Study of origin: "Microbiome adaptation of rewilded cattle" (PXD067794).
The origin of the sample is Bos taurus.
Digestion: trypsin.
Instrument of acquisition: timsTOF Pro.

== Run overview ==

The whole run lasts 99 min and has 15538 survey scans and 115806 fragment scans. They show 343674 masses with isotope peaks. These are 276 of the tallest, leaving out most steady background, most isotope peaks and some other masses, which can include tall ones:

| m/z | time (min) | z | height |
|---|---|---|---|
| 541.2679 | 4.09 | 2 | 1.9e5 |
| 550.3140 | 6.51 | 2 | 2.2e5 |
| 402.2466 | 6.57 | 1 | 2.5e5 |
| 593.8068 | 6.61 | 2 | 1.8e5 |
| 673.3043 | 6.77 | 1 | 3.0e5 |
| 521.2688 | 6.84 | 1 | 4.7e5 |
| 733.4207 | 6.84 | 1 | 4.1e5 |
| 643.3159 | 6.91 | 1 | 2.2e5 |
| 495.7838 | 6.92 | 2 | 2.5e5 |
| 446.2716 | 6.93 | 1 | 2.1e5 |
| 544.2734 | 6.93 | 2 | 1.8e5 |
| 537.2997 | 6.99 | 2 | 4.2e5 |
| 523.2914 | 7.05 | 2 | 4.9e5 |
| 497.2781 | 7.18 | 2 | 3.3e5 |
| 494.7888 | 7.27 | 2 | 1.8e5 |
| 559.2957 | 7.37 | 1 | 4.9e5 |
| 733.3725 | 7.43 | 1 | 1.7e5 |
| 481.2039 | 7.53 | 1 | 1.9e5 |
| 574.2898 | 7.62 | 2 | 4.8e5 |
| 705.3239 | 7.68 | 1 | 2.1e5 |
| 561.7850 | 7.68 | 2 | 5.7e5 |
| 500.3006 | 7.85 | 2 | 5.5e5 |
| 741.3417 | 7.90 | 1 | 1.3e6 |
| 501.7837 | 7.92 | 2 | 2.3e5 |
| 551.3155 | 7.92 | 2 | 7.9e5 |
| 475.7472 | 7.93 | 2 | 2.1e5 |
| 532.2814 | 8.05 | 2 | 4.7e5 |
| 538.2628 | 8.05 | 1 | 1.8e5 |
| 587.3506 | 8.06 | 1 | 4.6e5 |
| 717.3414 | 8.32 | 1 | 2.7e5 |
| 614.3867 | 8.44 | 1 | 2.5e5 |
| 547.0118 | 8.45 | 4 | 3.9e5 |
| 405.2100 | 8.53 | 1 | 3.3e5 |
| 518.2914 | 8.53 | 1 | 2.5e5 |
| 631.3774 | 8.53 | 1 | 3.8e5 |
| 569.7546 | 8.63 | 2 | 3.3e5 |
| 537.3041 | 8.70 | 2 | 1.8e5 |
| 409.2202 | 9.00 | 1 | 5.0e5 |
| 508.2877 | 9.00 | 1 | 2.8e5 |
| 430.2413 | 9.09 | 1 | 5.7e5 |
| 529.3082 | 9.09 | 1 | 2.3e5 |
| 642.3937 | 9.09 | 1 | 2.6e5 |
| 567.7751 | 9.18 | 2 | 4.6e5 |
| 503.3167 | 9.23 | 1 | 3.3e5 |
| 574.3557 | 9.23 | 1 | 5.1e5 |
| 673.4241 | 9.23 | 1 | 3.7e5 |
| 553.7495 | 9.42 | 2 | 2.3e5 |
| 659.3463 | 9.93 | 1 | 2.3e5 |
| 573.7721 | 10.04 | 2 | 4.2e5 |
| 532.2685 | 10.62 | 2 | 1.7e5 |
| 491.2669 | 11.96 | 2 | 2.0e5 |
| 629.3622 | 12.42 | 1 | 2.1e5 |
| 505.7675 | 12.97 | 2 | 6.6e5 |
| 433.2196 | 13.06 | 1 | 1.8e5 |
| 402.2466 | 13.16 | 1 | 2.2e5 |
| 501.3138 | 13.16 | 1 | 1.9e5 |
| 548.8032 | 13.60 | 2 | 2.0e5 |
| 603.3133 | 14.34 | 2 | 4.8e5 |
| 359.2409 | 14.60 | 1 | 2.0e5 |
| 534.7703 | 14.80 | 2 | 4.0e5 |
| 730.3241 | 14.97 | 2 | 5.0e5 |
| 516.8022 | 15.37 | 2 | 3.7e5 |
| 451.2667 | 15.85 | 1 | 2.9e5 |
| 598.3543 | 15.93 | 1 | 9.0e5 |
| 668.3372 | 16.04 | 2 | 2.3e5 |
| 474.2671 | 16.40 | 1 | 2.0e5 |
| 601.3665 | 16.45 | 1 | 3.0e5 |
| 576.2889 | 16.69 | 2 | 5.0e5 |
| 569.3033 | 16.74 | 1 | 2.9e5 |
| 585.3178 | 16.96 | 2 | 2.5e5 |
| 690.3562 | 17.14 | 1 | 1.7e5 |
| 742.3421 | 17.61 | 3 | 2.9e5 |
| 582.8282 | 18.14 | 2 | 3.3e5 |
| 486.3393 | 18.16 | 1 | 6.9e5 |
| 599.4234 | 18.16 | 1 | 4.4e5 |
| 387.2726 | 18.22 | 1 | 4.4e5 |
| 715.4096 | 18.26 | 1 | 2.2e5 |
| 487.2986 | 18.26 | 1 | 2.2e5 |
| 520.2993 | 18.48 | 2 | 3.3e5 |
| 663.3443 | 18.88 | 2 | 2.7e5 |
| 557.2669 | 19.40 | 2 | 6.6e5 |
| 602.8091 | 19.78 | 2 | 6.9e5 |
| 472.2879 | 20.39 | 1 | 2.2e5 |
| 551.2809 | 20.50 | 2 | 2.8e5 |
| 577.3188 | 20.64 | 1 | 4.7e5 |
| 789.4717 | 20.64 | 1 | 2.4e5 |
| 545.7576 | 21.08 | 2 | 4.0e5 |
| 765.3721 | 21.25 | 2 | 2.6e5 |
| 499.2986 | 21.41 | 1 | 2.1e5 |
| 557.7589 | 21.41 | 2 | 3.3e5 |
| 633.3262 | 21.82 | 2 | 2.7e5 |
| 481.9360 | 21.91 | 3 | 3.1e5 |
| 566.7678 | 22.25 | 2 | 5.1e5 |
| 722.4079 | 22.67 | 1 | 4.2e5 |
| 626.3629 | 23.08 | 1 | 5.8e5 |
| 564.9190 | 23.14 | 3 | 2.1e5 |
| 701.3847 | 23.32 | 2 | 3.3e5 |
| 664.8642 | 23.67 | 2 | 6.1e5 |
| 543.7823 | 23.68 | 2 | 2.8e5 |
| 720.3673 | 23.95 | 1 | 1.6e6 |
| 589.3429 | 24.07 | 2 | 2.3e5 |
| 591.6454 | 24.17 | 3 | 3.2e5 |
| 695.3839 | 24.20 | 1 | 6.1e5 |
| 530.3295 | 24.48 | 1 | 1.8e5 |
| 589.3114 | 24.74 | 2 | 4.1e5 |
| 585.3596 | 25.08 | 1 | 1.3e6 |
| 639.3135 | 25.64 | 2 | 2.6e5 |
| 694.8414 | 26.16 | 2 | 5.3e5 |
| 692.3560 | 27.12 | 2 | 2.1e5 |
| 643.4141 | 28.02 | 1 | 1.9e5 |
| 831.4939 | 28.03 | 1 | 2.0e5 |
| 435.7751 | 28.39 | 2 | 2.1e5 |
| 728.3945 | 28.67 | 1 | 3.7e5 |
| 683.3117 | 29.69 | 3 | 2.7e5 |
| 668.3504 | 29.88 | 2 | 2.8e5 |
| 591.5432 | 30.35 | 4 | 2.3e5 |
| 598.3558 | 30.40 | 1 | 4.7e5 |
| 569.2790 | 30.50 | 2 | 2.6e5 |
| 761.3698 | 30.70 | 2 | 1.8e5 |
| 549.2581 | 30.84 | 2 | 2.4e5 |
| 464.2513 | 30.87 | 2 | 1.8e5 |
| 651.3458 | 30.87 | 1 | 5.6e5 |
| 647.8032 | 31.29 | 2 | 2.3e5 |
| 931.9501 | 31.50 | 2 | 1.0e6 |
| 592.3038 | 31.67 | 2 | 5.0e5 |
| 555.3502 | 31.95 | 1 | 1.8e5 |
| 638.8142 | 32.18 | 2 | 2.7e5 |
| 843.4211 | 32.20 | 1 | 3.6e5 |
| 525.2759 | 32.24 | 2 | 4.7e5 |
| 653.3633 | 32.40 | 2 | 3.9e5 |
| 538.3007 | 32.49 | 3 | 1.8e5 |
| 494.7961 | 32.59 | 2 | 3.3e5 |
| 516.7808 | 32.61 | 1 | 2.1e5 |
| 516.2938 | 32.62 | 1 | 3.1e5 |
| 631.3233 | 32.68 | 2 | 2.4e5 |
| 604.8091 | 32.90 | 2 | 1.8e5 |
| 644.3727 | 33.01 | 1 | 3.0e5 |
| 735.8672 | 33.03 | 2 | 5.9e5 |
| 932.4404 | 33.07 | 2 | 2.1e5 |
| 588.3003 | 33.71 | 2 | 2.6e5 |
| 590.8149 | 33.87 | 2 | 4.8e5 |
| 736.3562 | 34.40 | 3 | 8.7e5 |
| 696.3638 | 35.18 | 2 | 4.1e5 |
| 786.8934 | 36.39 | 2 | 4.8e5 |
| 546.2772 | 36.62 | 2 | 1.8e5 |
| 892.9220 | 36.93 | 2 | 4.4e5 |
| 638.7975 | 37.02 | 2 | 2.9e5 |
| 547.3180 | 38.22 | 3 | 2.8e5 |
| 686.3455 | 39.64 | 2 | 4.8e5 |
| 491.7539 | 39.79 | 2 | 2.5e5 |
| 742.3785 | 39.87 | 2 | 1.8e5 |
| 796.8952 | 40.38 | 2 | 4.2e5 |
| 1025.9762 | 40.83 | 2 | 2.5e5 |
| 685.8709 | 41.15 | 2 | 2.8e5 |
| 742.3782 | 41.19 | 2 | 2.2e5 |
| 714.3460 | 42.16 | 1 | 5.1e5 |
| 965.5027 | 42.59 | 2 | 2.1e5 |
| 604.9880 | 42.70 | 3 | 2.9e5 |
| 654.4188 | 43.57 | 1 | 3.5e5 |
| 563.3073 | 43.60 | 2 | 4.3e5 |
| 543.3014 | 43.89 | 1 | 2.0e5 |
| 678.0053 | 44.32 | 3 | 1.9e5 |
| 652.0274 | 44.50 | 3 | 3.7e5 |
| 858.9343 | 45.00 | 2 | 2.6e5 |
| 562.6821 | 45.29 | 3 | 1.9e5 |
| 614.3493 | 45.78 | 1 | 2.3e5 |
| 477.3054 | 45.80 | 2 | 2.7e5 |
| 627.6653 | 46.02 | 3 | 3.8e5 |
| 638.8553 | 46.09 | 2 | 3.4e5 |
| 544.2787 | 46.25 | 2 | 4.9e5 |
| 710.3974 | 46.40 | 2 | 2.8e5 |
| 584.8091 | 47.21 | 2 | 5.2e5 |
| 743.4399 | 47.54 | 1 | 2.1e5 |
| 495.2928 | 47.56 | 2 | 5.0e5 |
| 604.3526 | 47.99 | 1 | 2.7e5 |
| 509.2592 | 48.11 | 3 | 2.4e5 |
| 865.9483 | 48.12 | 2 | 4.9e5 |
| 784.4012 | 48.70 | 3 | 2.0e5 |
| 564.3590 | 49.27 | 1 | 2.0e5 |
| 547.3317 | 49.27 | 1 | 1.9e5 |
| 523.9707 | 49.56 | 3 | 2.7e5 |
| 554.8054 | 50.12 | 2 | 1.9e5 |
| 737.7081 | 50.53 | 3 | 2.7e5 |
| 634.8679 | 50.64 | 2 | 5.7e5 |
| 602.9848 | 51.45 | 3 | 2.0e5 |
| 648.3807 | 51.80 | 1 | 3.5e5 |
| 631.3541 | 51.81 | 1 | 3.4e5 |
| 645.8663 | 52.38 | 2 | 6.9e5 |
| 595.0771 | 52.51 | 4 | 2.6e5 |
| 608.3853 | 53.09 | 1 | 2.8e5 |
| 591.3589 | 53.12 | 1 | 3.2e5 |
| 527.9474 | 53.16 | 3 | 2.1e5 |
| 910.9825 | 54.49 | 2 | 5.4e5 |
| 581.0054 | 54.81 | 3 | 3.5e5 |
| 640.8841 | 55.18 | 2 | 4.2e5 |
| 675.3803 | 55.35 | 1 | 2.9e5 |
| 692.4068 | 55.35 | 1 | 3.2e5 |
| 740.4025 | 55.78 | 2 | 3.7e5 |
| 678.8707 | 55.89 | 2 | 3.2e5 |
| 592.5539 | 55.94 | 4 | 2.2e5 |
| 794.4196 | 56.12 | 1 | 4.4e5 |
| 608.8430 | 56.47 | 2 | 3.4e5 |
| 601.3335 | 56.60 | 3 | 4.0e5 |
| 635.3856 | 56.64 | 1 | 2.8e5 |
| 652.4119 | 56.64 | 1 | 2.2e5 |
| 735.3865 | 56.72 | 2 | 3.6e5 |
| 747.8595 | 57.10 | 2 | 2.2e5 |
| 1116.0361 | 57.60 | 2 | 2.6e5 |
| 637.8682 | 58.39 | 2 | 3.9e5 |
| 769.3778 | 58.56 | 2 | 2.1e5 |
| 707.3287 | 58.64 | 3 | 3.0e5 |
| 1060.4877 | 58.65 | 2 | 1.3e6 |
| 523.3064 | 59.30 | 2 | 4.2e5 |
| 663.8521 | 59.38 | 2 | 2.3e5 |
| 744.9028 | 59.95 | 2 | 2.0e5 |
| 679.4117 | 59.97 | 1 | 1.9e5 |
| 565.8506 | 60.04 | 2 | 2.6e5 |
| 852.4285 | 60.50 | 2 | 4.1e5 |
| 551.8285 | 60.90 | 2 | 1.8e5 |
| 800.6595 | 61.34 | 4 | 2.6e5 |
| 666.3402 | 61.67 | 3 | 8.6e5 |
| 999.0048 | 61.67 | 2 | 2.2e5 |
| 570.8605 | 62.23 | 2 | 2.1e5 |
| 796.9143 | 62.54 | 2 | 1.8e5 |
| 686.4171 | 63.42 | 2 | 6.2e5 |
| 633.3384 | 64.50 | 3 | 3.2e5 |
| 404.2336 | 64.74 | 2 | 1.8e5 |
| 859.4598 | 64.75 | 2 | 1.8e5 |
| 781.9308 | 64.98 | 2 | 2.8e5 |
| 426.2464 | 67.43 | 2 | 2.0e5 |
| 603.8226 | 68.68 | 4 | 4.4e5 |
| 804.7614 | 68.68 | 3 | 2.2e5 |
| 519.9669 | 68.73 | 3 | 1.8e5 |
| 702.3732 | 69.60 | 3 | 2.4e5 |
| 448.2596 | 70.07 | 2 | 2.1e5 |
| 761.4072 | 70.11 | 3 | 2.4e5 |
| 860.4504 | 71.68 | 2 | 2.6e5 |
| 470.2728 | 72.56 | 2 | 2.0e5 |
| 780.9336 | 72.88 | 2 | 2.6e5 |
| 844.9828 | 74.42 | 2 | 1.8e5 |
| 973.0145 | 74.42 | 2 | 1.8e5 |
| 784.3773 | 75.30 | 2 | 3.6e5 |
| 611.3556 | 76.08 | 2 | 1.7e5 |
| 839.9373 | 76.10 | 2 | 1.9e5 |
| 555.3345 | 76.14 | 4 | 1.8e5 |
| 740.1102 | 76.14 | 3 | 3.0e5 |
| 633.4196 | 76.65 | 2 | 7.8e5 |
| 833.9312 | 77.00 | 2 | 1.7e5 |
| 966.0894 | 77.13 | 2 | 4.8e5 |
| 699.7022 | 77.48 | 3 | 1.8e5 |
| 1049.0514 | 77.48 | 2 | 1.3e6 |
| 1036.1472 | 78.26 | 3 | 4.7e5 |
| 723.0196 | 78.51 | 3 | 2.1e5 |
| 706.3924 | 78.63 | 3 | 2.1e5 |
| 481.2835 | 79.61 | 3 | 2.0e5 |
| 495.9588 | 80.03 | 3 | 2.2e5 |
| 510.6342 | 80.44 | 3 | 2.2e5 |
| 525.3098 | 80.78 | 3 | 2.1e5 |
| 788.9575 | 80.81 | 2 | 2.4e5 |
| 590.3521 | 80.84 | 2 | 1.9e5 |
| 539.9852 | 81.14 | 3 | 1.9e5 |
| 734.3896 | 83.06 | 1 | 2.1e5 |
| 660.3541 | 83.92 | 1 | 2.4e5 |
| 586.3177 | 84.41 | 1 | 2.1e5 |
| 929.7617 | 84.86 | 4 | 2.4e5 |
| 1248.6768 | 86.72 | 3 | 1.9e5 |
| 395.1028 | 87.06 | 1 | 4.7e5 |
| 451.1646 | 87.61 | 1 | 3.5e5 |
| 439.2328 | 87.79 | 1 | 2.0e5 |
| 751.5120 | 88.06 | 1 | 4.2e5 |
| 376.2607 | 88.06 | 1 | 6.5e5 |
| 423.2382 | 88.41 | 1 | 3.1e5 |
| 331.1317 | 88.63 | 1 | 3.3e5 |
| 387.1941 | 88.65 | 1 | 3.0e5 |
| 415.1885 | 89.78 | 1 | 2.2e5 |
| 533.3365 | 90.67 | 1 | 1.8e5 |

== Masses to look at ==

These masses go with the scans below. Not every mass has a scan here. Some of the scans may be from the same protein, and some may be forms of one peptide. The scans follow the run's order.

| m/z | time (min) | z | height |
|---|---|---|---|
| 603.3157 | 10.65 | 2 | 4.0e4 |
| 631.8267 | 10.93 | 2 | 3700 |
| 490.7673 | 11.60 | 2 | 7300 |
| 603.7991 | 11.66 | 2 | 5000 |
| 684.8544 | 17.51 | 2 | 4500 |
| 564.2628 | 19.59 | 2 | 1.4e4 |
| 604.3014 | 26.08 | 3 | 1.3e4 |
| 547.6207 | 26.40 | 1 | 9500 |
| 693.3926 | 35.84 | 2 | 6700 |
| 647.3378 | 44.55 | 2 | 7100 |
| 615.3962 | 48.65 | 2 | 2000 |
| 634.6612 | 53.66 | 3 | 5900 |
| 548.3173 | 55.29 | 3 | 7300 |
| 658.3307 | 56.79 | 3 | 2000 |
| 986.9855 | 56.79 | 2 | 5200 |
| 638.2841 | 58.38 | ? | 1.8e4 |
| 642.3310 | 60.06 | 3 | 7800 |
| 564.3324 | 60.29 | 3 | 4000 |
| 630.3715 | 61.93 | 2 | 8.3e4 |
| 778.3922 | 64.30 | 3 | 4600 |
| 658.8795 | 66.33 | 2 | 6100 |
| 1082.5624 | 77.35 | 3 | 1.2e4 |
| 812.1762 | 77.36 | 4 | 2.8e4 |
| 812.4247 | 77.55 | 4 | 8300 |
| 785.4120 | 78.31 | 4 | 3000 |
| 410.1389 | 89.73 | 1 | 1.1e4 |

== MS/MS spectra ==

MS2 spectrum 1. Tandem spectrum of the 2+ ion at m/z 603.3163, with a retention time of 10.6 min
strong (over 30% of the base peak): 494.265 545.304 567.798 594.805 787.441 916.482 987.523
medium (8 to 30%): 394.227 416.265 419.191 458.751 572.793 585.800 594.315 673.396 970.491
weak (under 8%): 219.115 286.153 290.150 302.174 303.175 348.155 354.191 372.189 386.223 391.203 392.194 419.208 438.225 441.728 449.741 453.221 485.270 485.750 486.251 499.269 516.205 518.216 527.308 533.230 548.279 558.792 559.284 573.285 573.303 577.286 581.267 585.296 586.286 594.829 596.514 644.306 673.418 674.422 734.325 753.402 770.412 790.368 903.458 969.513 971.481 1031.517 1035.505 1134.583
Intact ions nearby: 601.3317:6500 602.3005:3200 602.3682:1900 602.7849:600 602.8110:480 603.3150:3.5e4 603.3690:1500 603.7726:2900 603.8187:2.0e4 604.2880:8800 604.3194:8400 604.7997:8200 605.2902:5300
Proposed sequence: AFAENKEIQR
Est. probability: 0.99
Alternative assignments: none found
Protein: Anterior gradient 2, protein disulphide isomerase family member (AGR2, F1N3J3)
Interpreted peaks: y8 2+ = 494.27 | p-NH3 2+ = 594.81 | y8 = 987.52 | y6 = 787.44 | y9 2+ = 567.80 | y4 = 545.30 | y7 = 916.48 | y5 = 673.40 | y3 = 416.27 | p-H2O 2+ = 594.32 | y8-NH3 = 970.49 | b4 = 419.19 | y7 2+ = 458.75 | y6 2+ = 394.23 | y7-H2O 2+ = 449.74 | b2 = 219.12 | b3 = 290.15 | y9-NH3 2+ = 559.28 | y2 = 303.18 | b7 = 790.37 | b9 = 1031.52 | b8 = 903.46 | b5 = 533.23 | y8-NH3 2+ 13C = 486.25 | y8-NH3 2+ = 485.75 | b5-NH3 = 516.21 | y9-H2O 2+ = 558.79 | y6-NH3 = 770.41 | internal FAE = 348.16 | internal ENK = 372.19 | b6-NH3 = 644.31 | internal NKEI = 485.27 | y2-NH3 = 286.15 | y8-H2O = 969.51 | y9 = 1134.58

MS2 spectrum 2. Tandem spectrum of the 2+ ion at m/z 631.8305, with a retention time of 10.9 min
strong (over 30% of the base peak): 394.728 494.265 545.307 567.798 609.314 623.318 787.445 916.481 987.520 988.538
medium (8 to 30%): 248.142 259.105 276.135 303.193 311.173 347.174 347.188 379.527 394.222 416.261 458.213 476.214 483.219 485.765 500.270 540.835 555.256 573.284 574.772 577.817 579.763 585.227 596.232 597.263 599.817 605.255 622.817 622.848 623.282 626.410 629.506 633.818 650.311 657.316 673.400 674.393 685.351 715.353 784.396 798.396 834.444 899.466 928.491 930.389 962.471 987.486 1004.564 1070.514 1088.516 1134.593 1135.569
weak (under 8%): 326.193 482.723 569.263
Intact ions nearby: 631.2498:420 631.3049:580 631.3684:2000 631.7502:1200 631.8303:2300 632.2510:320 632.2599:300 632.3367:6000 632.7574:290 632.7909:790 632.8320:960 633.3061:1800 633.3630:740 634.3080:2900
Against scan 1, the neutral mass is about 57.03 Da heavier. Recurring here: that scan's y5, y6, y6 2+, y7, y8, y8 2+, y9 and y9 2+. Moved by the same mass: that scan's b3 to 347.17, b4 to 476.21.
Proposed sequence: [Carbamidomethyl]-AFAENKEIQR
Est. probability: 0.85
Alternative assignments: other 0.15
Protein: Anterior gradient 2, protein disulphide isomerase family member (AGR2, F1N3J3)
Interpreted peaks: y9 2+ = 567.80 | y8 2+ = 494.27 | y8 = 987.52 | p-NH3 2+ = 623.32 | y6 = 787.45 | y4 = 545.31 | y7 = 916.48 | p-H2O 2+ = 622.82 | y5 = 673.40 | b2 = 276.14 | b3 = 347.17 | b4 = 476.21 | a2 = 248.14 | y3 = 416.26 | y6 2+ = 394.22 | y7-NH3 = 899.47 | y9 = 1134.59 | b9-H2O = 1070.51

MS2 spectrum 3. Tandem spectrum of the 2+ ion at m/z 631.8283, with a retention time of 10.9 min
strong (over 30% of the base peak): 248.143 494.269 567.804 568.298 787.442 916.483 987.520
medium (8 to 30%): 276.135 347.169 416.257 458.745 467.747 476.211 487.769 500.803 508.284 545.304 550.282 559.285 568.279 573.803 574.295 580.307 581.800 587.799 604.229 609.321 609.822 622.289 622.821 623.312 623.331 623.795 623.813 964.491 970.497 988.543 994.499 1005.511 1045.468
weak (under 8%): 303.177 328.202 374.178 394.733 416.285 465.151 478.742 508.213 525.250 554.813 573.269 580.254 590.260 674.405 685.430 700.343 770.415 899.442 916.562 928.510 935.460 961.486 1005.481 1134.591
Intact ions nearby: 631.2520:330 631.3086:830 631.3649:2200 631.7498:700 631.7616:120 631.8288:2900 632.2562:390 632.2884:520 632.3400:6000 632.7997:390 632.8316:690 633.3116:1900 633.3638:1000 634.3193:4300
Same precursor as scan 2 and at about the same time. The peaks in common include scan 2's y3, y4, y6, y7, y8, y8 2+, y9 and y9 2+.
Proposed sequence: [Carbamidomethyl]-AFAENKEIQR
Est. probability: 0.85
Alternative assignments: other 0.15
Protein: Anterior gradient 2, protein disulphide isomerase family member (AGR2, F1N3J3)
Interpreted peaks: y8 = 987.52 | y8 2+ = 494.27 | y9 2+ = 567.80 | y6 = 787.44 | a2 = 248.14 | y7 = 916.48 | p-H2O 2+ = 622.82 | b3 = 347.17 | y3 = 416.26 | y9-NH3 2+ = 559.29 | b2 = 276.14 | y8-NH3 = 970.50 | b4 = 476.21 | y4 = 545.30 | p-NH3 2+ = 623.31 | y7 2+ = 458.75 | y5-H2O 2+ = 328.20 | y6-NH3 = 770.42 | y2 = 303.18 | b6-H2O = 700.34 | y9 = 1134.59 | b5 = 590.26

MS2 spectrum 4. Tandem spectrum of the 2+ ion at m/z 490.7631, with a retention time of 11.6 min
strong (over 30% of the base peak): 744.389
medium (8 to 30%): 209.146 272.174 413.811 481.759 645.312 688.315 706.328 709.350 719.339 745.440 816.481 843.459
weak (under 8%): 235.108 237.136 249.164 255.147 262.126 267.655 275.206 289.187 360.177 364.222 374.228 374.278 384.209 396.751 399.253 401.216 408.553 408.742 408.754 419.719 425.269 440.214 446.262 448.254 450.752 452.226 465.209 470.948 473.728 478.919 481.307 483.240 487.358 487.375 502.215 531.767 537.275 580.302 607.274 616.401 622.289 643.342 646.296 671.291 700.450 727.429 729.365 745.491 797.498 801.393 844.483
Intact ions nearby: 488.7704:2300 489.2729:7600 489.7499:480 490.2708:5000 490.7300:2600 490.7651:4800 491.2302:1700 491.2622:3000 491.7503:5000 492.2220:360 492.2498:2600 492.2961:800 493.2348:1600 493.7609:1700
Proposed sequence: HVTLEQ[Deamidated]PR
Est. probability: 0.98
Alternative assignments: none found
Protein: Beta-2-microglobulin (B2M, P01888)
Interpreted peaks: y6 = 744.39 | y7 = 843.46 | p-H2O 2+ = 481.76 | b6 = 709.35 | y2 = 272.17 | y2-NH3 = 255.15 | y5 = 643.34 | b2 = 237.14 | b5 = 580.30 | y3 = 401.22

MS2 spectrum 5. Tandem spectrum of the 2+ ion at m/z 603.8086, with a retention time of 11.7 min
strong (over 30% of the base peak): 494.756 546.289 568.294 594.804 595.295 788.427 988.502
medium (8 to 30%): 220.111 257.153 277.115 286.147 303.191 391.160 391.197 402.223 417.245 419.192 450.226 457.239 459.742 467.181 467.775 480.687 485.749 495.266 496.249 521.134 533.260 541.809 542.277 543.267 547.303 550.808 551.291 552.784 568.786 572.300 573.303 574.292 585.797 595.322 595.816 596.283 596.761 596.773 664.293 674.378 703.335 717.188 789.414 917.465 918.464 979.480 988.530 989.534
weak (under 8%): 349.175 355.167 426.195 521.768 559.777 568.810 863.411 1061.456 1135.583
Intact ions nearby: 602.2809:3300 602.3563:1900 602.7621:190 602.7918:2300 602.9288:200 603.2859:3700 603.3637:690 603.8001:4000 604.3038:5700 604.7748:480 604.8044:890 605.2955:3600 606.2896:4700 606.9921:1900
Against scan 1, this peptide measures about 0.98 Da heavier. The peaks in common include scan 1's b4. Moved by the same mass: that scan's y3 to 417.25, y4 to 546.29, y5 to 674.38, y6 to 788.43, y7 to 917.47.
Proposed sequence: AFAENKEIQ[Deamidated]R
Est. probability: 0.95
Alternative assignments: none found
Protein: Anterior gradient 2, protein disulphide isomerase family member (AGR2, F1N3J3)
Interpreted peaks: y8 2+ = 494.76 | y9 2+ = 568.29 | p-NH3 2+ = 595.30 | y6 = 788.43 | y8 = 988.50 | p-H2O 2+ = 594.80 | y4 = 546.29 | y7-H2O 2+ = 450.23 | y8-H2O 2+ = 485.75 | y3 = 417.25 | y5 = 674.38 | b4 = 419.19 | a4 = 391.20 | y7 = 917.47 | y9-NH3 2+ = 559.78 | y9 = 1135.58

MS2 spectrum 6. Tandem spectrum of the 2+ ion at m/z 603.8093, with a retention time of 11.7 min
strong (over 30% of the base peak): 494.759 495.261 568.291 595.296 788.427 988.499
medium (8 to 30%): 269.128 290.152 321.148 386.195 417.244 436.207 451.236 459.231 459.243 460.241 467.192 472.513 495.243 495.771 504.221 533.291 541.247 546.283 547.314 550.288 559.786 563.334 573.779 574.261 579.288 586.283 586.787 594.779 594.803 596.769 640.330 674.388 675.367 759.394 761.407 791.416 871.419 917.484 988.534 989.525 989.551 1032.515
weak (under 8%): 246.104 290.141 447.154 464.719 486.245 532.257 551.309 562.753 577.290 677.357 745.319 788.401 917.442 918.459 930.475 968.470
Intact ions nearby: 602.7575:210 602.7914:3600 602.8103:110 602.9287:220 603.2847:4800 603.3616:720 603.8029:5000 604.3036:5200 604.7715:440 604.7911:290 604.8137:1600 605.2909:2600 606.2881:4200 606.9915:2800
Same precursor as scan 5 and at about the same time. The peaks in common include that scan's y3, y4, y5, y6, y7, y8, y8 2+ and y9 2+.
Proposed sequence: AFAENKEIQ[Deamidated]R
Est. probability: 0.98
Alternative assignments: none found
Protein: Anterior gradient 2, protein disulphide isomerase family member (AGR2, F1N3J3)
Interpreted peaks: y9 2+ = 568.29 | y6 = 788.43 | y8 2+ 13C = 495.26 | y8 2+ = 494.76 | p-NH3 2+ = 595.30 | y8 = 988.50 | y3 = 417.24 | y7 = 917.48 | p-H2O 2+ = 594.80 | y4 = 546.28 | y5 = 674.39 | y7 2+ = 459.24 | y9-NH3 2+ = 559.79 | b3 = 290.15 | b9 = 1032.52 | y8-NH3 2+ = 486.25

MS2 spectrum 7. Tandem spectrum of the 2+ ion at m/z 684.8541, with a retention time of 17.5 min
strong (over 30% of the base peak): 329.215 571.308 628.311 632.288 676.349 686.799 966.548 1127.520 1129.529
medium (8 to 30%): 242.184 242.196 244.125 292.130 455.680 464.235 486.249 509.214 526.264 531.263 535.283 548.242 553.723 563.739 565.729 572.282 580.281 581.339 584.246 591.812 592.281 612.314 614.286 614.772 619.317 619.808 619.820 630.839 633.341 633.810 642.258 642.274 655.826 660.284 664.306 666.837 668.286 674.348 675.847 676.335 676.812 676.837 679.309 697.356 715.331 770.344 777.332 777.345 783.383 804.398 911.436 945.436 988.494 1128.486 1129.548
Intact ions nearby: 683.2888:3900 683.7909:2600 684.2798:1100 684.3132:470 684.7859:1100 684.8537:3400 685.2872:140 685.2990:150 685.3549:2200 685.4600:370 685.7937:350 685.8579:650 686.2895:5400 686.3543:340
Proposed sequence: IKSEQSDLSFSK
Est. probability: 0.99
Alternative assignments: none found
Protein: Beta-2-microglobulin (B2M, P01888)
Interpreted peaks: y10 = 1127.52 | y11 2+ = 628.31 | b3 = 329.22 | y7 = 783.38 | y5 = 581.34 | p-H2O 2+ = 675.85 | b2 = 242.18 | y11-NH3 2+ = 619.81 | y8 = 911.44 | b9 = 988.49 | p-NH3 2+ 13C = 676.84 | p-NH3 2+ = 676.34 | y11-H2O 2+ = 619.32

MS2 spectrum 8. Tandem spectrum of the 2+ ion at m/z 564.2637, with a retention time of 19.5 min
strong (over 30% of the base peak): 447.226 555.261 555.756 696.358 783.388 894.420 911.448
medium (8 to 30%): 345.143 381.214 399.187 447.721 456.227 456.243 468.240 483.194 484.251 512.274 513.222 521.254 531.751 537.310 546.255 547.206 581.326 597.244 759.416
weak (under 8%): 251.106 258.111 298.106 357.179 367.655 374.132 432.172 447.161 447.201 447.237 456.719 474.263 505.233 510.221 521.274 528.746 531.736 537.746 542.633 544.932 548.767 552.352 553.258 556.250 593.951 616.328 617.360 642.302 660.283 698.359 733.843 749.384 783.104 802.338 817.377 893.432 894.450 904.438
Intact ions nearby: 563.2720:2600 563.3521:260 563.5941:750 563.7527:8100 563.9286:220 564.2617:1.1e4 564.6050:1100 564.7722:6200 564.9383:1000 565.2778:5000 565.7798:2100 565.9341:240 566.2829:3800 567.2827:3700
Against scan 7, the neutral mass is about 241.18 Da lighter. The peaks in common include scan 7's y5, y7 and y8.
Proposed sequence: SEQSDLSFSK
Est. probability: 0.99
Alternative assignments: none found
Protein: Beta-2-microglobulin (B2M, P01888)
Interpreted peaks: y8 = 911.45 | y7 = 783.39 | y8-H2O 2+ = 447.23 | p-NH3 2+ = 555.76 | p-H2O 2+ = 555.26 | y8-NH3 = 894.42 | y6 = 696.36 | y8 2+ = 456.23 | y4 = 468.24 | y3 = 381.21 | b3 = 345.14 | y5 = 581.33 | b5 = 547.21 | b4 = 432.17 | b6 = 660.28 | y8-H2O = 893.43

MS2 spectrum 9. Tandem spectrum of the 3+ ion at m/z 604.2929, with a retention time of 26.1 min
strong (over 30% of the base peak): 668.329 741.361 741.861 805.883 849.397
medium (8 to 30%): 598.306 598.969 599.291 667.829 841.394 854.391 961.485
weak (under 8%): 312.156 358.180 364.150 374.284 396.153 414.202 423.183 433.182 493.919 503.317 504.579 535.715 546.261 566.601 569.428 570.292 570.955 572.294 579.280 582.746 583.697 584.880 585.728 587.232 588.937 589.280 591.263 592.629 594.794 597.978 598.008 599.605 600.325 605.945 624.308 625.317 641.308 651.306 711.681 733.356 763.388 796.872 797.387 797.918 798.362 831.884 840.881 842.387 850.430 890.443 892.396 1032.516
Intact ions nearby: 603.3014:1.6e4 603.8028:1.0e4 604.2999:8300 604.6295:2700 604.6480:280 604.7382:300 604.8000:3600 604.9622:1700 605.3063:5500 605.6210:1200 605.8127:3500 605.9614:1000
Proposed sequence: LSEFSSQAAEEEEKVK
Est. probability: 0.99
Alternative assignments: none found
Protein: Myosin heavy chain 14 (MYH14, A0AAA9S4Q7)
Interpreted peaks: y15 2+ = 849.40 | y14 2+ = 805.88 | y13 2+ 13C = 741.86 | y13 2+ = 741.36 | y12 2+ 13C = 668.33 | y12 2+ = 667.83 | y8 = 961.49 | internal SEF = 364.15 | y9 = 1032.52 | y14-H2O 2+ = 796.87 | y15 3+ = 566.60 | y11 2+ = 624.31 | b5-H2O = 546.26 | b3-H2O = 312.16 | b6 = 651.31 | y7 = 890.44 | y15-NH3 2+ = 840.88 | y4 = 503.32

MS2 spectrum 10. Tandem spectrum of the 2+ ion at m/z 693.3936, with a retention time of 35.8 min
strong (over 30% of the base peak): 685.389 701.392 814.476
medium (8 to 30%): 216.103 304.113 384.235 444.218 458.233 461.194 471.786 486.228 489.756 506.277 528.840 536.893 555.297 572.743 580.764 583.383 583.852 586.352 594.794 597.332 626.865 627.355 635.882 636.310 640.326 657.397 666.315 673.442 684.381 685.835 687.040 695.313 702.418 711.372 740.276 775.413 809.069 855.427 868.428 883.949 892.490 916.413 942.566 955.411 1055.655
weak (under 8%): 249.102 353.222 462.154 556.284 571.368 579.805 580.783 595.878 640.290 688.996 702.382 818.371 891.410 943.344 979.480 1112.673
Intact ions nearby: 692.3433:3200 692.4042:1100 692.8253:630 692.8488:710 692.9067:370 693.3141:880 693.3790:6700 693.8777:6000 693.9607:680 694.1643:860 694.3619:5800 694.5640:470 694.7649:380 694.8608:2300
Proposed sequence: DSQLKLPQTLSR
Est. probability: 0.99
Alternative assignments: none found
Protein: Anterior gradient 2, protein disulphide isomerase family member (AGR2, F1N3J3)
Interpreted peaks: y7 = 814.48 | y6 = 701.39 | b6 = 685.39 | y11 2+ = 635.88 | y8 2+ = 471.79 | p-H2O 2+ = 684.38 | y11-NH3 2+ = 627.36 | y8 = 942.57 | y9 = 1055.66 | y11-H2O 2+ = 626.87 | b8-H2O = 892.49 | b9 2+ = 506.28 | b11-H2O 2+ = 597.33 | y10-NH3 2+ = 583.85

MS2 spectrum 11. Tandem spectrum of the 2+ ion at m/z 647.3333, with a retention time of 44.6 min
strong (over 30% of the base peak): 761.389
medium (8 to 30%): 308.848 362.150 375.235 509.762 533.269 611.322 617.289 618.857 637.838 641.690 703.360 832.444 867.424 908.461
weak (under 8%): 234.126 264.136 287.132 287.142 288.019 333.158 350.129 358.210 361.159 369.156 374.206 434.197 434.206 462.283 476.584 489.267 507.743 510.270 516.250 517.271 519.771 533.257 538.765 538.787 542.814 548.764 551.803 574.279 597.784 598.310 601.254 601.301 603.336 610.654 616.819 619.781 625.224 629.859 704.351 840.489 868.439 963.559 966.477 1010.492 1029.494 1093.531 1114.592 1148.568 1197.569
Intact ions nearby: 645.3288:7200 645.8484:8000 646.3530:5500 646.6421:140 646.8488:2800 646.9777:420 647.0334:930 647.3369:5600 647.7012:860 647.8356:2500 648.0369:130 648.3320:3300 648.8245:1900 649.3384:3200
Proposed sequence: VTGQFPW[Oxidation]SSLR
Est. probability: 0.35
Alternative assignments: other 0.65
Protein: Sorting and assembly machinery component 50 homolog (SAMM50, Q2HJ55), if the peptide is right
Interpreted peaks: y6 = 761.39 | y8-H2O 2+ = 509.76 | y3 = 375.24 | b5 = 533.27 | y7 = 908.46 | b5-NH3 = 516.25 | y9 = 1093.53 | y9-NH3 2+ = 538.77 | internal TGQ = 287.13 | y3-NH3 = 358.21

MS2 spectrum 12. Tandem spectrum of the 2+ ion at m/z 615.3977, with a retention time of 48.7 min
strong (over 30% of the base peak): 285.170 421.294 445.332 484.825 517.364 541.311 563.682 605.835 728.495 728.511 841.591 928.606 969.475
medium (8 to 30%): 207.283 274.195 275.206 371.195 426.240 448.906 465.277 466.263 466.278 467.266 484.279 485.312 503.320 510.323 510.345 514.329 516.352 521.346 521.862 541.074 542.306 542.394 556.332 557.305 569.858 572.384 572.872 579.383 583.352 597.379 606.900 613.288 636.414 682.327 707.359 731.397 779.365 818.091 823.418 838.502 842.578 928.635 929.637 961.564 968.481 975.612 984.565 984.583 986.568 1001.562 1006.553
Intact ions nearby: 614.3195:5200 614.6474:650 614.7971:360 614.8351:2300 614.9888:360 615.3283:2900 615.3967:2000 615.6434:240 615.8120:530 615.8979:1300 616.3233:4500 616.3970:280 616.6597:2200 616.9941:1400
Proposed sequence: STISLLVAGLKK
Est. probability: 0.99
Alternative assignments: none found
Protein: Cytoplasmic dynein 1 heavy chain 1 (DYNC1H1, E1BDX8)
Interpreted peaks: y9 = 928.61 | y8 = 841.59 | y7 = 728.50 | y8 2+ = 421.29 | y10 2+ = 521.35 | b4-H2O = 371.20 | y2 = 275.21 | y5 = 516.35 | b5-H2O = 484.28

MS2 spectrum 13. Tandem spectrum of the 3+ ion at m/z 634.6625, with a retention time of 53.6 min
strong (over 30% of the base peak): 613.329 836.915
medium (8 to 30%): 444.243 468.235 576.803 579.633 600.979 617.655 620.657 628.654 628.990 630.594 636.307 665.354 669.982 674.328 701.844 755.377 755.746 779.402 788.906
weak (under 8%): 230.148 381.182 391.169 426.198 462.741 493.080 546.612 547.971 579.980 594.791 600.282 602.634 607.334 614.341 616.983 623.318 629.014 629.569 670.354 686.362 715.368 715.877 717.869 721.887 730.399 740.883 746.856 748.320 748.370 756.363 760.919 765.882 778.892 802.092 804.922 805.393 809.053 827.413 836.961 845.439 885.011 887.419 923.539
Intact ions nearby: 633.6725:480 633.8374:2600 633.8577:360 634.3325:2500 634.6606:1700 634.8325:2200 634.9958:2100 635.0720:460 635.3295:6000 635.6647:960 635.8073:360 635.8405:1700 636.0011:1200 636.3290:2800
Proposed sequence: TKDDIIM[Oxidation]YEIRDVFK
Est. probability: 0.90
Alternative assignments: none found
Protein: Sorting and assembly machinery component 50 homolog (SAMM50, Q2HJ55)
Interpreted peaks: y13 2+ = 836.92 | p-CH4SO 3+ = 613.33 | p-NH3 3+ = 628.99 | y10 2+ = 665.35 | y12 2+ = 779.40 | y14 3+ = 600.98 | b12 2+ = 755.38 | p-H2O 3+ = 628.65 | y11 2+ = 721.89 | b6 = 686.36 | b12-NH3 2+ = 746.86 | b2 = 230.15 | y9-NH3 2+ = 600.28

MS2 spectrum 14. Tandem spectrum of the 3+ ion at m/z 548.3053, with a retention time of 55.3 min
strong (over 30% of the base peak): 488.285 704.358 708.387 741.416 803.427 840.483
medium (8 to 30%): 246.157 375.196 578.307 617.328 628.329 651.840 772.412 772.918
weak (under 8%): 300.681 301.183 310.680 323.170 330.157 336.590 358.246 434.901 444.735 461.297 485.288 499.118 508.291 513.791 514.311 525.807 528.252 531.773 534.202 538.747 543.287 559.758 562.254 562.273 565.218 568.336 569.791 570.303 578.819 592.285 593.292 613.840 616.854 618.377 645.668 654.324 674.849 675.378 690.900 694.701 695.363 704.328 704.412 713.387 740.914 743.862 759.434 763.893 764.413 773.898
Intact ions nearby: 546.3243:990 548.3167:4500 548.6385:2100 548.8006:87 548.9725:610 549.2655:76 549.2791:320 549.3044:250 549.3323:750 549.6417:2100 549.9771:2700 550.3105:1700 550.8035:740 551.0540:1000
Proposed sequence: KQELELVVSELEAR
Est. probability: 0.99
Alternative assignments: none found
Protein: Myosin heavy chain 14 (MYH14, A0AAA9S4Q7)
Interpreted peaks: y6 = 704.36 | b6 = 741.42 | b7 = 840.48 | y7 = 803.43 | y4 = 488.29 | b5 = 628.33 | y5 = 617.33 | b10 2+ = 578.31 | y3 = 375.20 | y2 = 246.16 | y9 2+ = 508.29 | b9 2+ = 513.79

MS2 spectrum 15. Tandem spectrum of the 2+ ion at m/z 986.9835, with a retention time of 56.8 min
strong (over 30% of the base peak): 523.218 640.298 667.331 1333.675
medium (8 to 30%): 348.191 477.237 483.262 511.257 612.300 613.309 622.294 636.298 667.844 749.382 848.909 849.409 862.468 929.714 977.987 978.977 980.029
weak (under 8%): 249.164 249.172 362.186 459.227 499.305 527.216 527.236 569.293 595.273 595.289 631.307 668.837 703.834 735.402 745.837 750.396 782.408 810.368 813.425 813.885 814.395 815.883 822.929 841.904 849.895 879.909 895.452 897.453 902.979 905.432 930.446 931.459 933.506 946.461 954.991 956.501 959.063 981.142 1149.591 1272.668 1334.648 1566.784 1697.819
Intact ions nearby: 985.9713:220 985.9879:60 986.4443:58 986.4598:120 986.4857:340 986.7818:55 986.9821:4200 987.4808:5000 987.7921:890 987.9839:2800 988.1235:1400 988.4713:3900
Proposed sequence: LYAYEPSDTALLLDNM[Oxidation]K
Est. probability: 0.99
Alternative assignments: none found
Protein: Anterior gradient 2, protein disulphide isomerase family member (AGR2, F1N3J3)
Interpreted peaks: b5 = 640.30 | y12 2+ = 667.33 | y4 = 523.22 | y12 = 1333.68 | y5 = 636.30 | y15 2+ 13C = 849.41 | y6 = 749.38 | a4 = 483.26 | b4 = 511.26 | b3 = 348.19 | y15 2+ = 848.91 | p-H2O 2+ = 977.99 | a5 = 612.30 | b5-H2O = 622.29 | y7 = 862.47 | internal YAYE = 527.22 | y10 = 1149.59 | a2 = 249.16 | y8 = 933.51 | y16 2+ = 930.45

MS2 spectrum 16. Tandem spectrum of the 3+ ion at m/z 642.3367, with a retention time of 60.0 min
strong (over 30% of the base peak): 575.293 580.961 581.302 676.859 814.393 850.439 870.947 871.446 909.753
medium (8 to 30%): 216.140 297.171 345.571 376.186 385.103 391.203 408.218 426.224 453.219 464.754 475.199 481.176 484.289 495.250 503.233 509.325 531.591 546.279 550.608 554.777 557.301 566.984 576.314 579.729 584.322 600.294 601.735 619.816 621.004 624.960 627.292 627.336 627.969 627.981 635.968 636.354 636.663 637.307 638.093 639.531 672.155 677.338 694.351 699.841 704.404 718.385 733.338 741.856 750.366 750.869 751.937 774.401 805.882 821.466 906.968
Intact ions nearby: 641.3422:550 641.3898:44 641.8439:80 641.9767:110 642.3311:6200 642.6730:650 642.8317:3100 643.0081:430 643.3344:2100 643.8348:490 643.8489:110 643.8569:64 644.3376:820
Proposed sequence: ALLQM[Oxidation]VQQFGVDFEKR
Est. probability: 0.90
Alternative assignments: none found
Protein: Dynamin-2 (DNM2, A6H7I5)
Interpreted peaks: y14 2+ 13C = 871.45 | y14 2+ = 870.95 | y13 2+ = 814.39 | y14 3+ = 580.96 | y11 2+ = 676.86 | y7 = 850.44 | y12 2+ 13C = 750.87 | y9-NH3 2+ = 554.78 | y12-NH3 2+ = 741.86 | y5 = 694.35 | y5-NH3 = 677.34 | p-NH3 3+ = 636.66 | y13-NH3 2+ = 805.88 | y12 2+ = 750.37 | p-CH4SO 3+ = 621.00

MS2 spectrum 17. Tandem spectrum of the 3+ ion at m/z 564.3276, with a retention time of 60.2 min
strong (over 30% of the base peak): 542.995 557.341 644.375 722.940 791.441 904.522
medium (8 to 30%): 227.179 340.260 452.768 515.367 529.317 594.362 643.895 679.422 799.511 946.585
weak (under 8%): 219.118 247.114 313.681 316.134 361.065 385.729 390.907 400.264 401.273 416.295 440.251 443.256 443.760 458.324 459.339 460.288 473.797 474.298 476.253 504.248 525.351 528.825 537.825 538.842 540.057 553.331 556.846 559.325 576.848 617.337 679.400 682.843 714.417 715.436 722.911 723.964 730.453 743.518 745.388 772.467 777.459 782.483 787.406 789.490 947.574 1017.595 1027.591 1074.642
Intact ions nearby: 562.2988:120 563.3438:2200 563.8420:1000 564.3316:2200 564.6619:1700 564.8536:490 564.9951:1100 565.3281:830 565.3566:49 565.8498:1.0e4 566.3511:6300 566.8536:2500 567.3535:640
Proposed sequence: M[Oxidation]VSAVLQFGNIVLKR
Est. probability: 0.99
Alternative assignments: none found
Protein: Myosin heavy chain 14 (MYH14, A0AAA9S4Q7)
Interpreted peaks: y13 2+ = 722.94 | p-CH4SO 3+ = 543.00 | y8 = 946.59 | y9-NH3 2+ = 529.32 | y10 2+ = 594.36 | y7 = 799.51 | y4 = 515.37 | y12 2+ = 679.42 | y11 2+ = 643.90 | y14 2+ = 772.47 | y7 2+ = 400.26 | b6 = 617.34 | b5-CH4SO = 440.25 | b5 = 504.25 | y9 = 1074.64 | a2 = 219.12 | b3-H2O = 316.13 | y8 2+ = 473.80 | b7 = 745.39 | b2 = 247.11 | b6-CH4SO = 553.33 | y7-NH3 = 782.48 | y9 2+ = 537.83 | y3 = 416.30 | y13-NH3 2+ = 714.42 | a5 = 476.25

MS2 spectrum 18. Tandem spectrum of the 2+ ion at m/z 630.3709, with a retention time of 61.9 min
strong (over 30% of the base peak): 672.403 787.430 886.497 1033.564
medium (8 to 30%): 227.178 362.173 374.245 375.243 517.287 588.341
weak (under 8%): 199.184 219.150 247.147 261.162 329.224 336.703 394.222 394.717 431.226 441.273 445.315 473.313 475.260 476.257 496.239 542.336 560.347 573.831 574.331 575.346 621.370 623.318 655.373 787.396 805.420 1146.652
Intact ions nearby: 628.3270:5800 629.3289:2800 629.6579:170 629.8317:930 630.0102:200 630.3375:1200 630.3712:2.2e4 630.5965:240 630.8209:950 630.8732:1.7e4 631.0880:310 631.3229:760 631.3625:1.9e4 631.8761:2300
Proposed sequence: ILFVDPSLTVR
Est. probability: 0.99
Alternative assignments: none found
Protein: Anterior gradient 2, protein disulphide isomerase family member (AGR2, F1N3J3)
Interpreted peaks: y6 = 672.40 | y7 = 787.43 | y9 = 1033.56 | y8 = 886.50 | b3 = 374.25 | b5 = 588.34 | y9 2+ = 517.29 | internal FVD = 362.17 | b2 = 227.18 | b4 = 473.31 | y10 = 1146.65 | y10 2+ 13C = 574.33 | y10 2+ = 573.83 | a4 = 445.32 | y5 = 575.35 | y7 2+ = 394.22 | a2 = 199.18 | y6-NH3 = 655.37 | internal LF = 261.16 | y6 2+ = 336.70 | a5 = 560.35 | p-H2O 2+ = 621.37

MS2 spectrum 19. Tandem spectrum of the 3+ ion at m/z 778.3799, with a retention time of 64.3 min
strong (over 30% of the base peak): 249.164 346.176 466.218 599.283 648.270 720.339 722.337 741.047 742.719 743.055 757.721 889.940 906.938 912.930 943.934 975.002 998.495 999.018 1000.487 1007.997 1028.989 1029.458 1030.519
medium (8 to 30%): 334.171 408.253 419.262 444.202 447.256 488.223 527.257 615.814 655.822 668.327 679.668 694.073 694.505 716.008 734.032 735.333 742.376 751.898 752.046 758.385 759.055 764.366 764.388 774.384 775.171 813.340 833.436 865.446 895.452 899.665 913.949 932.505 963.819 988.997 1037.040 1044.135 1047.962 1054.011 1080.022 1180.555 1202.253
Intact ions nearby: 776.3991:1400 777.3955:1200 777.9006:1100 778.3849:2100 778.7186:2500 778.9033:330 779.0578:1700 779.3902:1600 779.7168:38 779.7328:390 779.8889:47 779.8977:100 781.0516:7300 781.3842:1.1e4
Proposed sequence: no peptide assigned

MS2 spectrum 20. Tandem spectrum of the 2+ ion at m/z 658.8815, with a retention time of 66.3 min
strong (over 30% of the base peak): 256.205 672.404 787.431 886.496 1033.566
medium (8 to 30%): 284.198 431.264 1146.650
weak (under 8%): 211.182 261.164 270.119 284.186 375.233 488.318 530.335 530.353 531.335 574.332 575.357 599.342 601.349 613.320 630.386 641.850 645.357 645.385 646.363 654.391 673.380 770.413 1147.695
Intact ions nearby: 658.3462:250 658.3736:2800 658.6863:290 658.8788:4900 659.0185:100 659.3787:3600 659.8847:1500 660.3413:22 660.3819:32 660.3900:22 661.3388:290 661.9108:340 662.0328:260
Against scan 18, this peptide measures about 57.02 Da heavier. Recurring here: scan 18's y5, y6, y7, y8, y9 and y10. Shifted by that mass: that scan's b2 to 284.20, b3 to 431.26, b4 to 530.34, b5 to 645.36.
Proposed sequence: [Carbamidomethyl]-ILFVDPSLTVR
Est. probability: 0.85
Alternative assignments: other 0.15
Protein: Anterior gradient 2, protein disulphide isomerase family member (AGR2, F1N3J3)
Interpreted peaks: y9 = 1033.57 | y6 = 672.40 | y7 = 787.43 | y8 = 886.50 | a2 = 256.21 | b2 = 284.20 | b3 = 431.26 | y10 = 1146.65 | y5 = 575.36 | y4 = 488.32 | y6-H2O = 654.39 | b5 = 645.36 | y7-NH3 = 770.41 | y3 = 375.23 | b4 = 530.34

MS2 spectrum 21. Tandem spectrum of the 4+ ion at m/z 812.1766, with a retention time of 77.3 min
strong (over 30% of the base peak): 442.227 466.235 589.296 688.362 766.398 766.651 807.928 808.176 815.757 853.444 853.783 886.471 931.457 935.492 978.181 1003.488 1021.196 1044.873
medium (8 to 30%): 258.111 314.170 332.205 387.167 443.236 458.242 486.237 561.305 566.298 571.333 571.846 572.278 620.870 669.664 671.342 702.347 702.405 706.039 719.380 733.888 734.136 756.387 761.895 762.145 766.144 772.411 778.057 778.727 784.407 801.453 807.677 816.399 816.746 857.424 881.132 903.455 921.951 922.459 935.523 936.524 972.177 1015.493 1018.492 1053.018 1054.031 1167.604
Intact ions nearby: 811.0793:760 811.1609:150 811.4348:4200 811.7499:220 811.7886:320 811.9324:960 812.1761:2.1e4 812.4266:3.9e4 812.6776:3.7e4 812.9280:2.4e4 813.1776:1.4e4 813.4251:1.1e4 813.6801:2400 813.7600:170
Proposed sequence: LAEQFVLLNLVYETTDKHLSPDGQYVPR
Est. probability: 0.99
Alternative assignments: none found
Protein: Anterior gradient 2, protein disulphide isomerase family member (AGR2, F1N3J3)
Interpreted peaks: y22 3+ 13C = 853.78 | y17 2+ = 1003.49 | y26 4+ 13C = 766.40 | y23 3+ = 886.47 | y24 3+ = 935.49 | y26 3+ = 1021.20 | y26 4+ 13C2 = 766.65 | p-NH3 4+ 13C = 808.18 | y25 3+ = 978.18 | y27 3+ = 1044.87 | b5 = 589.30 | y21 3+ = 815.76 | y22 3+ = 853.44 | b6 = 688.36 | y8 = 931.46 | p-NH3 4+ = 807.93 | y8 2+ = 466.24 | b4 = 442.23 | y20 3+ = 778.06 | p-H2O 4+ = 807.68 | y26 4+ = 766.14 | b7 = 801.45 | b20 3+ = 772.41 | y16 2+ 13C = 922.46 | y15 2+ = 857.42 | y18 2+ = 1053.02 | y16 2+ = 921.95 | b3 = 314.17 | y7-H2O = 816.40 | y25 4+ 13C = 734.14 | y10 2+ = 566.30 | y18 3+ = 702.35 | b5-NH3 = 572.28 | y6 = 719.38 | a5 = 561.31 | y13 2+ = 756.39 | y9 = 1018.49 | b6-NH3 = 671.34 | y25 4+ = 733.89

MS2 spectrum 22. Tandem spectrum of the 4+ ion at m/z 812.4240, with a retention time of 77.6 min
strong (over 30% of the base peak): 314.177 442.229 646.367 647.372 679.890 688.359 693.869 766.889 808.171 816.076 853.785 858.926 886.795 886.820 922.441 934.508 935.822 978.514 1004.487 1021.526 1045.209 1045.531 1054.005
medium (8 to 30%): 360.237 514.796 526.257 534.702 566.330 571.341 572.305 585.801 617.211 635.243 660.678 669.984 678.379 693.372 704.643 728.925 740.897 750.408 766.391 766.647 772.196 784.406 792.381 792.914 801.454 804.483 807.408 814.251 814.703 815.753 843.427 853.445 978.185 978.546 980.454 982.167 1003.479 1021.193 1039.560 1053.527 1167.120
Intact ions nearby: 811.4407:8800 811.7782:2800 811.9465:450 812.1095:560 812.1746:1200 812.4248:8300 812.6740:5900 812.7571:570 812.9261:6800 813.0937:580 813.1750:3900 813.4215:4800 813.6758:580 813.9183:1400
Proposed sequence: LAEQFVLLNLVYETTDKHLSPDGQ[Deamidated]YVPR
Est. probability: 0.45
Alternative assignments: other 0.55
Protein: Anterior gradient 2, protein disulphide isomerase family member (AGR2, F1N3J3), if the peptide is right
Interpreted peaks: y24 3+ = 935.82 | y26 3+ = 1021.53 | y25 3+ = 978.51 | y22 3+ = 853.79 | y27 3+ = 1045.21 | y23 3+ = 886.80 | p-NH3 4+ = 808.17 | b6 = 688.36 | b3 = 314.18 | b4 = 442.23 | y21 3+ = 816.08 | y16 2+ = 922.44 | b7 = 801.45 | y26 4+ = 766.39 | y18 2+ = 1053.53 | y26 4+ 13C = 766.65 | y14 2+ = 807.41

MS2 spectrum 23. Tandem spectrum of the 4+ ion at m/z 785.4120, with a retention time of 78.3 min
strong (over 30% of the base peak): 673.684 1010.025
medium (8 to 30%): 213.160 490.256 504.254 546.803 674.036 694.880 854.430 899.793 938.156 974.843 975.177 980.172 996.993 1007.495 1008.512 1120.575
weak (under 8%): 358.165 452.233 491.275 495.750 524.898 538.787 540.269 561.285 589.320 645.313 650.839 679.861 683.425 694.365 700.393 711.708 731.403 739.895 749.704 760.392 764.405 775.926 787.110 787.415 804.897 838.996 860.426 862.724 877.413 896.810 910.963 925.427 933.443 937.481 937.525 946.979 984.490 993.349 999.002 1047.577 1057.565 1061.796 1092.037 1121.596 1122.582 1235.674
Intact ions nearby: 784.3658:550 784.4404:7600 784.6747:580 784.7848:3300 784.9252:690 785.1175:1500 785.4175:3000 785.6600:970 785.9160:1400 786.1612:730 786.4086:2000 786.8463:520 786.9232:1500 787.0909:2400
Proposed sequence: SIIM[Oxidation]RENFIPTIVNFSAEEISDAIREK
Est. probability: 0.90
Alternative assignments: none found
Protein: Cytoplasmic dynein 1 heavy chain 1 (DYNC1H1, E1BDX8)
Interpreted peaks: y18 2+ = 1010.03 | y18 3+ = 673.68 | b8 2+ = 504.25 | b8 = 1007.50 | y15 2+ = 854.43 | b9 = 1120.58 | internal IV = 213.16 | y25 3+ = 980.17 | y6 = 731.40 | b7 = 860.43 | y16 2+ = 910.96 | y14 2+ = 804.90 | b11-H2O 2+ = 650.84 | y20 3+ = 760.39 | y19-H2O 2+ = 1057.57

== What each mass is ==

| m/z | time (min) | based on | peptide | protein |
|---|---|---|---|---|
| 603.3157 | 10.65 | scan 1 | AFAENKEIQR | AGR2 |
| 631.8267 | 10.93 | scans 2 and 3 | [Carbamidomethyl]-AFAENKEIQR | AGR2 |
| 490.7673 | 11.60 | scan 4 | HVTLEQ[Deamidated]PR | B2M |
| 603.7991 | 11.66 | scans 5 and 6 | AFAENKEIQ[Deamidated]R | AGR2 |
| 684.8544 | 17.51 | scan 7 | IKSEQSDLSFSK | B2M |
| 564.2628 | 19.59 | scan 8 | SEQSDLSFSK | B2M |
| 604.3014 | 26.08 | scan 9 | LSEFSSQAAEEEEKVK | MYH14 |
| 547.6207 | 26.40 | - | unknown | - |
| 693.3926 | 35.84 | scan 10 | DSQLKLPQTLSR | AGR2 |
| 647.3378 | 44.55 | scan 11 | VTGQFPW[Oxidation]SSLR (only a guess) | SAMM50, if the peptide is right |
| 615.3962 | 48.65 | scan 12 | STISLLVAGLKK | DYNC1H1 |
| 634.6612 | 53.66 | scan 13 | TKDDIIM[Oxidation]YEIRDVFK | SAMM50 |
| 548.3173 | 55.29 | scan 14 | KQELELVVSELEAR | MYH14 |
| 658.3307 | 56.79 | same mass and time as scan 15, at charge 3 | LYAYEPSDTALLLDNM[Oxidation]K | AGR2 |
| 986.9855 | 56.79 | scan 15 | LYAYEPSDTALLLDNM[Oxidation]K | AGR2 |
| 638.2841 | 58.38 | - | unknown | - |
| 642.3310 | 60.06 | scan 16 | ALLQM[Oxidation]VQQFGVDFEKR | DNM2 |
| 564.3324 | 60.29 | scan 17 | M[Oxidation]VSAVLQFGNIVLKR | MYH14 |
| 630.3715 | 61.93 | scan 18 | ILFVDPSLTVR | AGR2 |
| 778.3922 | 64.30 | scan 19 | unknown | - |
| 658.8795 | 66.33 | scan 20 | [Carbamidomethyl]-ILFVDPSLTVR | AGR2 |
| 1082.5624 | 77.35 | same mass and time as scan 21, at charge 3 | LAEQFVLLNLVYETTDKHLSPDGQYVPR | AGR2 |
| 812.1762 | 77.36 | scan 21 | LAEQFVLLNLVYETTDKHLSPDGQYVPR | AGR2 |
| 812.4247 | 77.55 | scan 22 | LAEQFVLLNLVYETTDKHLSPDGQ[Deamidated]YVPR (only a guess) | AGR2, if the peptide is right |
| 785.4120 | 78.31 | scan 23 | SIIM[Oxidation]RENFIPTIVNFSAEEISDAIREK | DYNC1H1 |
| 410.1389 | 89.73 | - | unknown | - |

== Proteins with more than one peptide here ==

- Scans 1, 2, 3, 5, 6, 10, 15, 18, 20 and 21: 5 peptides of Anterior gradient 2, protein disulphide isomerase family member (AGR2, F1N3J3). These scans cover residues 35-46, 90-138 and 149-165 of its 175 residues. Scan 22 may belong here too.
- Scans 4, 7 and 8: 3 peptides of Beta-2-microglobulin (B2M, P01888). These scans cover residues 66-77 and 103-110 of its 118 residues.
- Scans 9, 14 and 17: 3 peptides of Myosin heavy chain 14 (MYH14, A0AAA9S4Q7). These scans cover residues 463-477, 1029-1042 and 1120-1135 of its 2093 residues.
- Scans 12 and 23: 2 peptides of Cytoplasmic dynein 1 heavy chain 1 (DYNC1H1, E1BDX8). These scans cover residues 798-809 and 3365-3391 of its 4671 residues.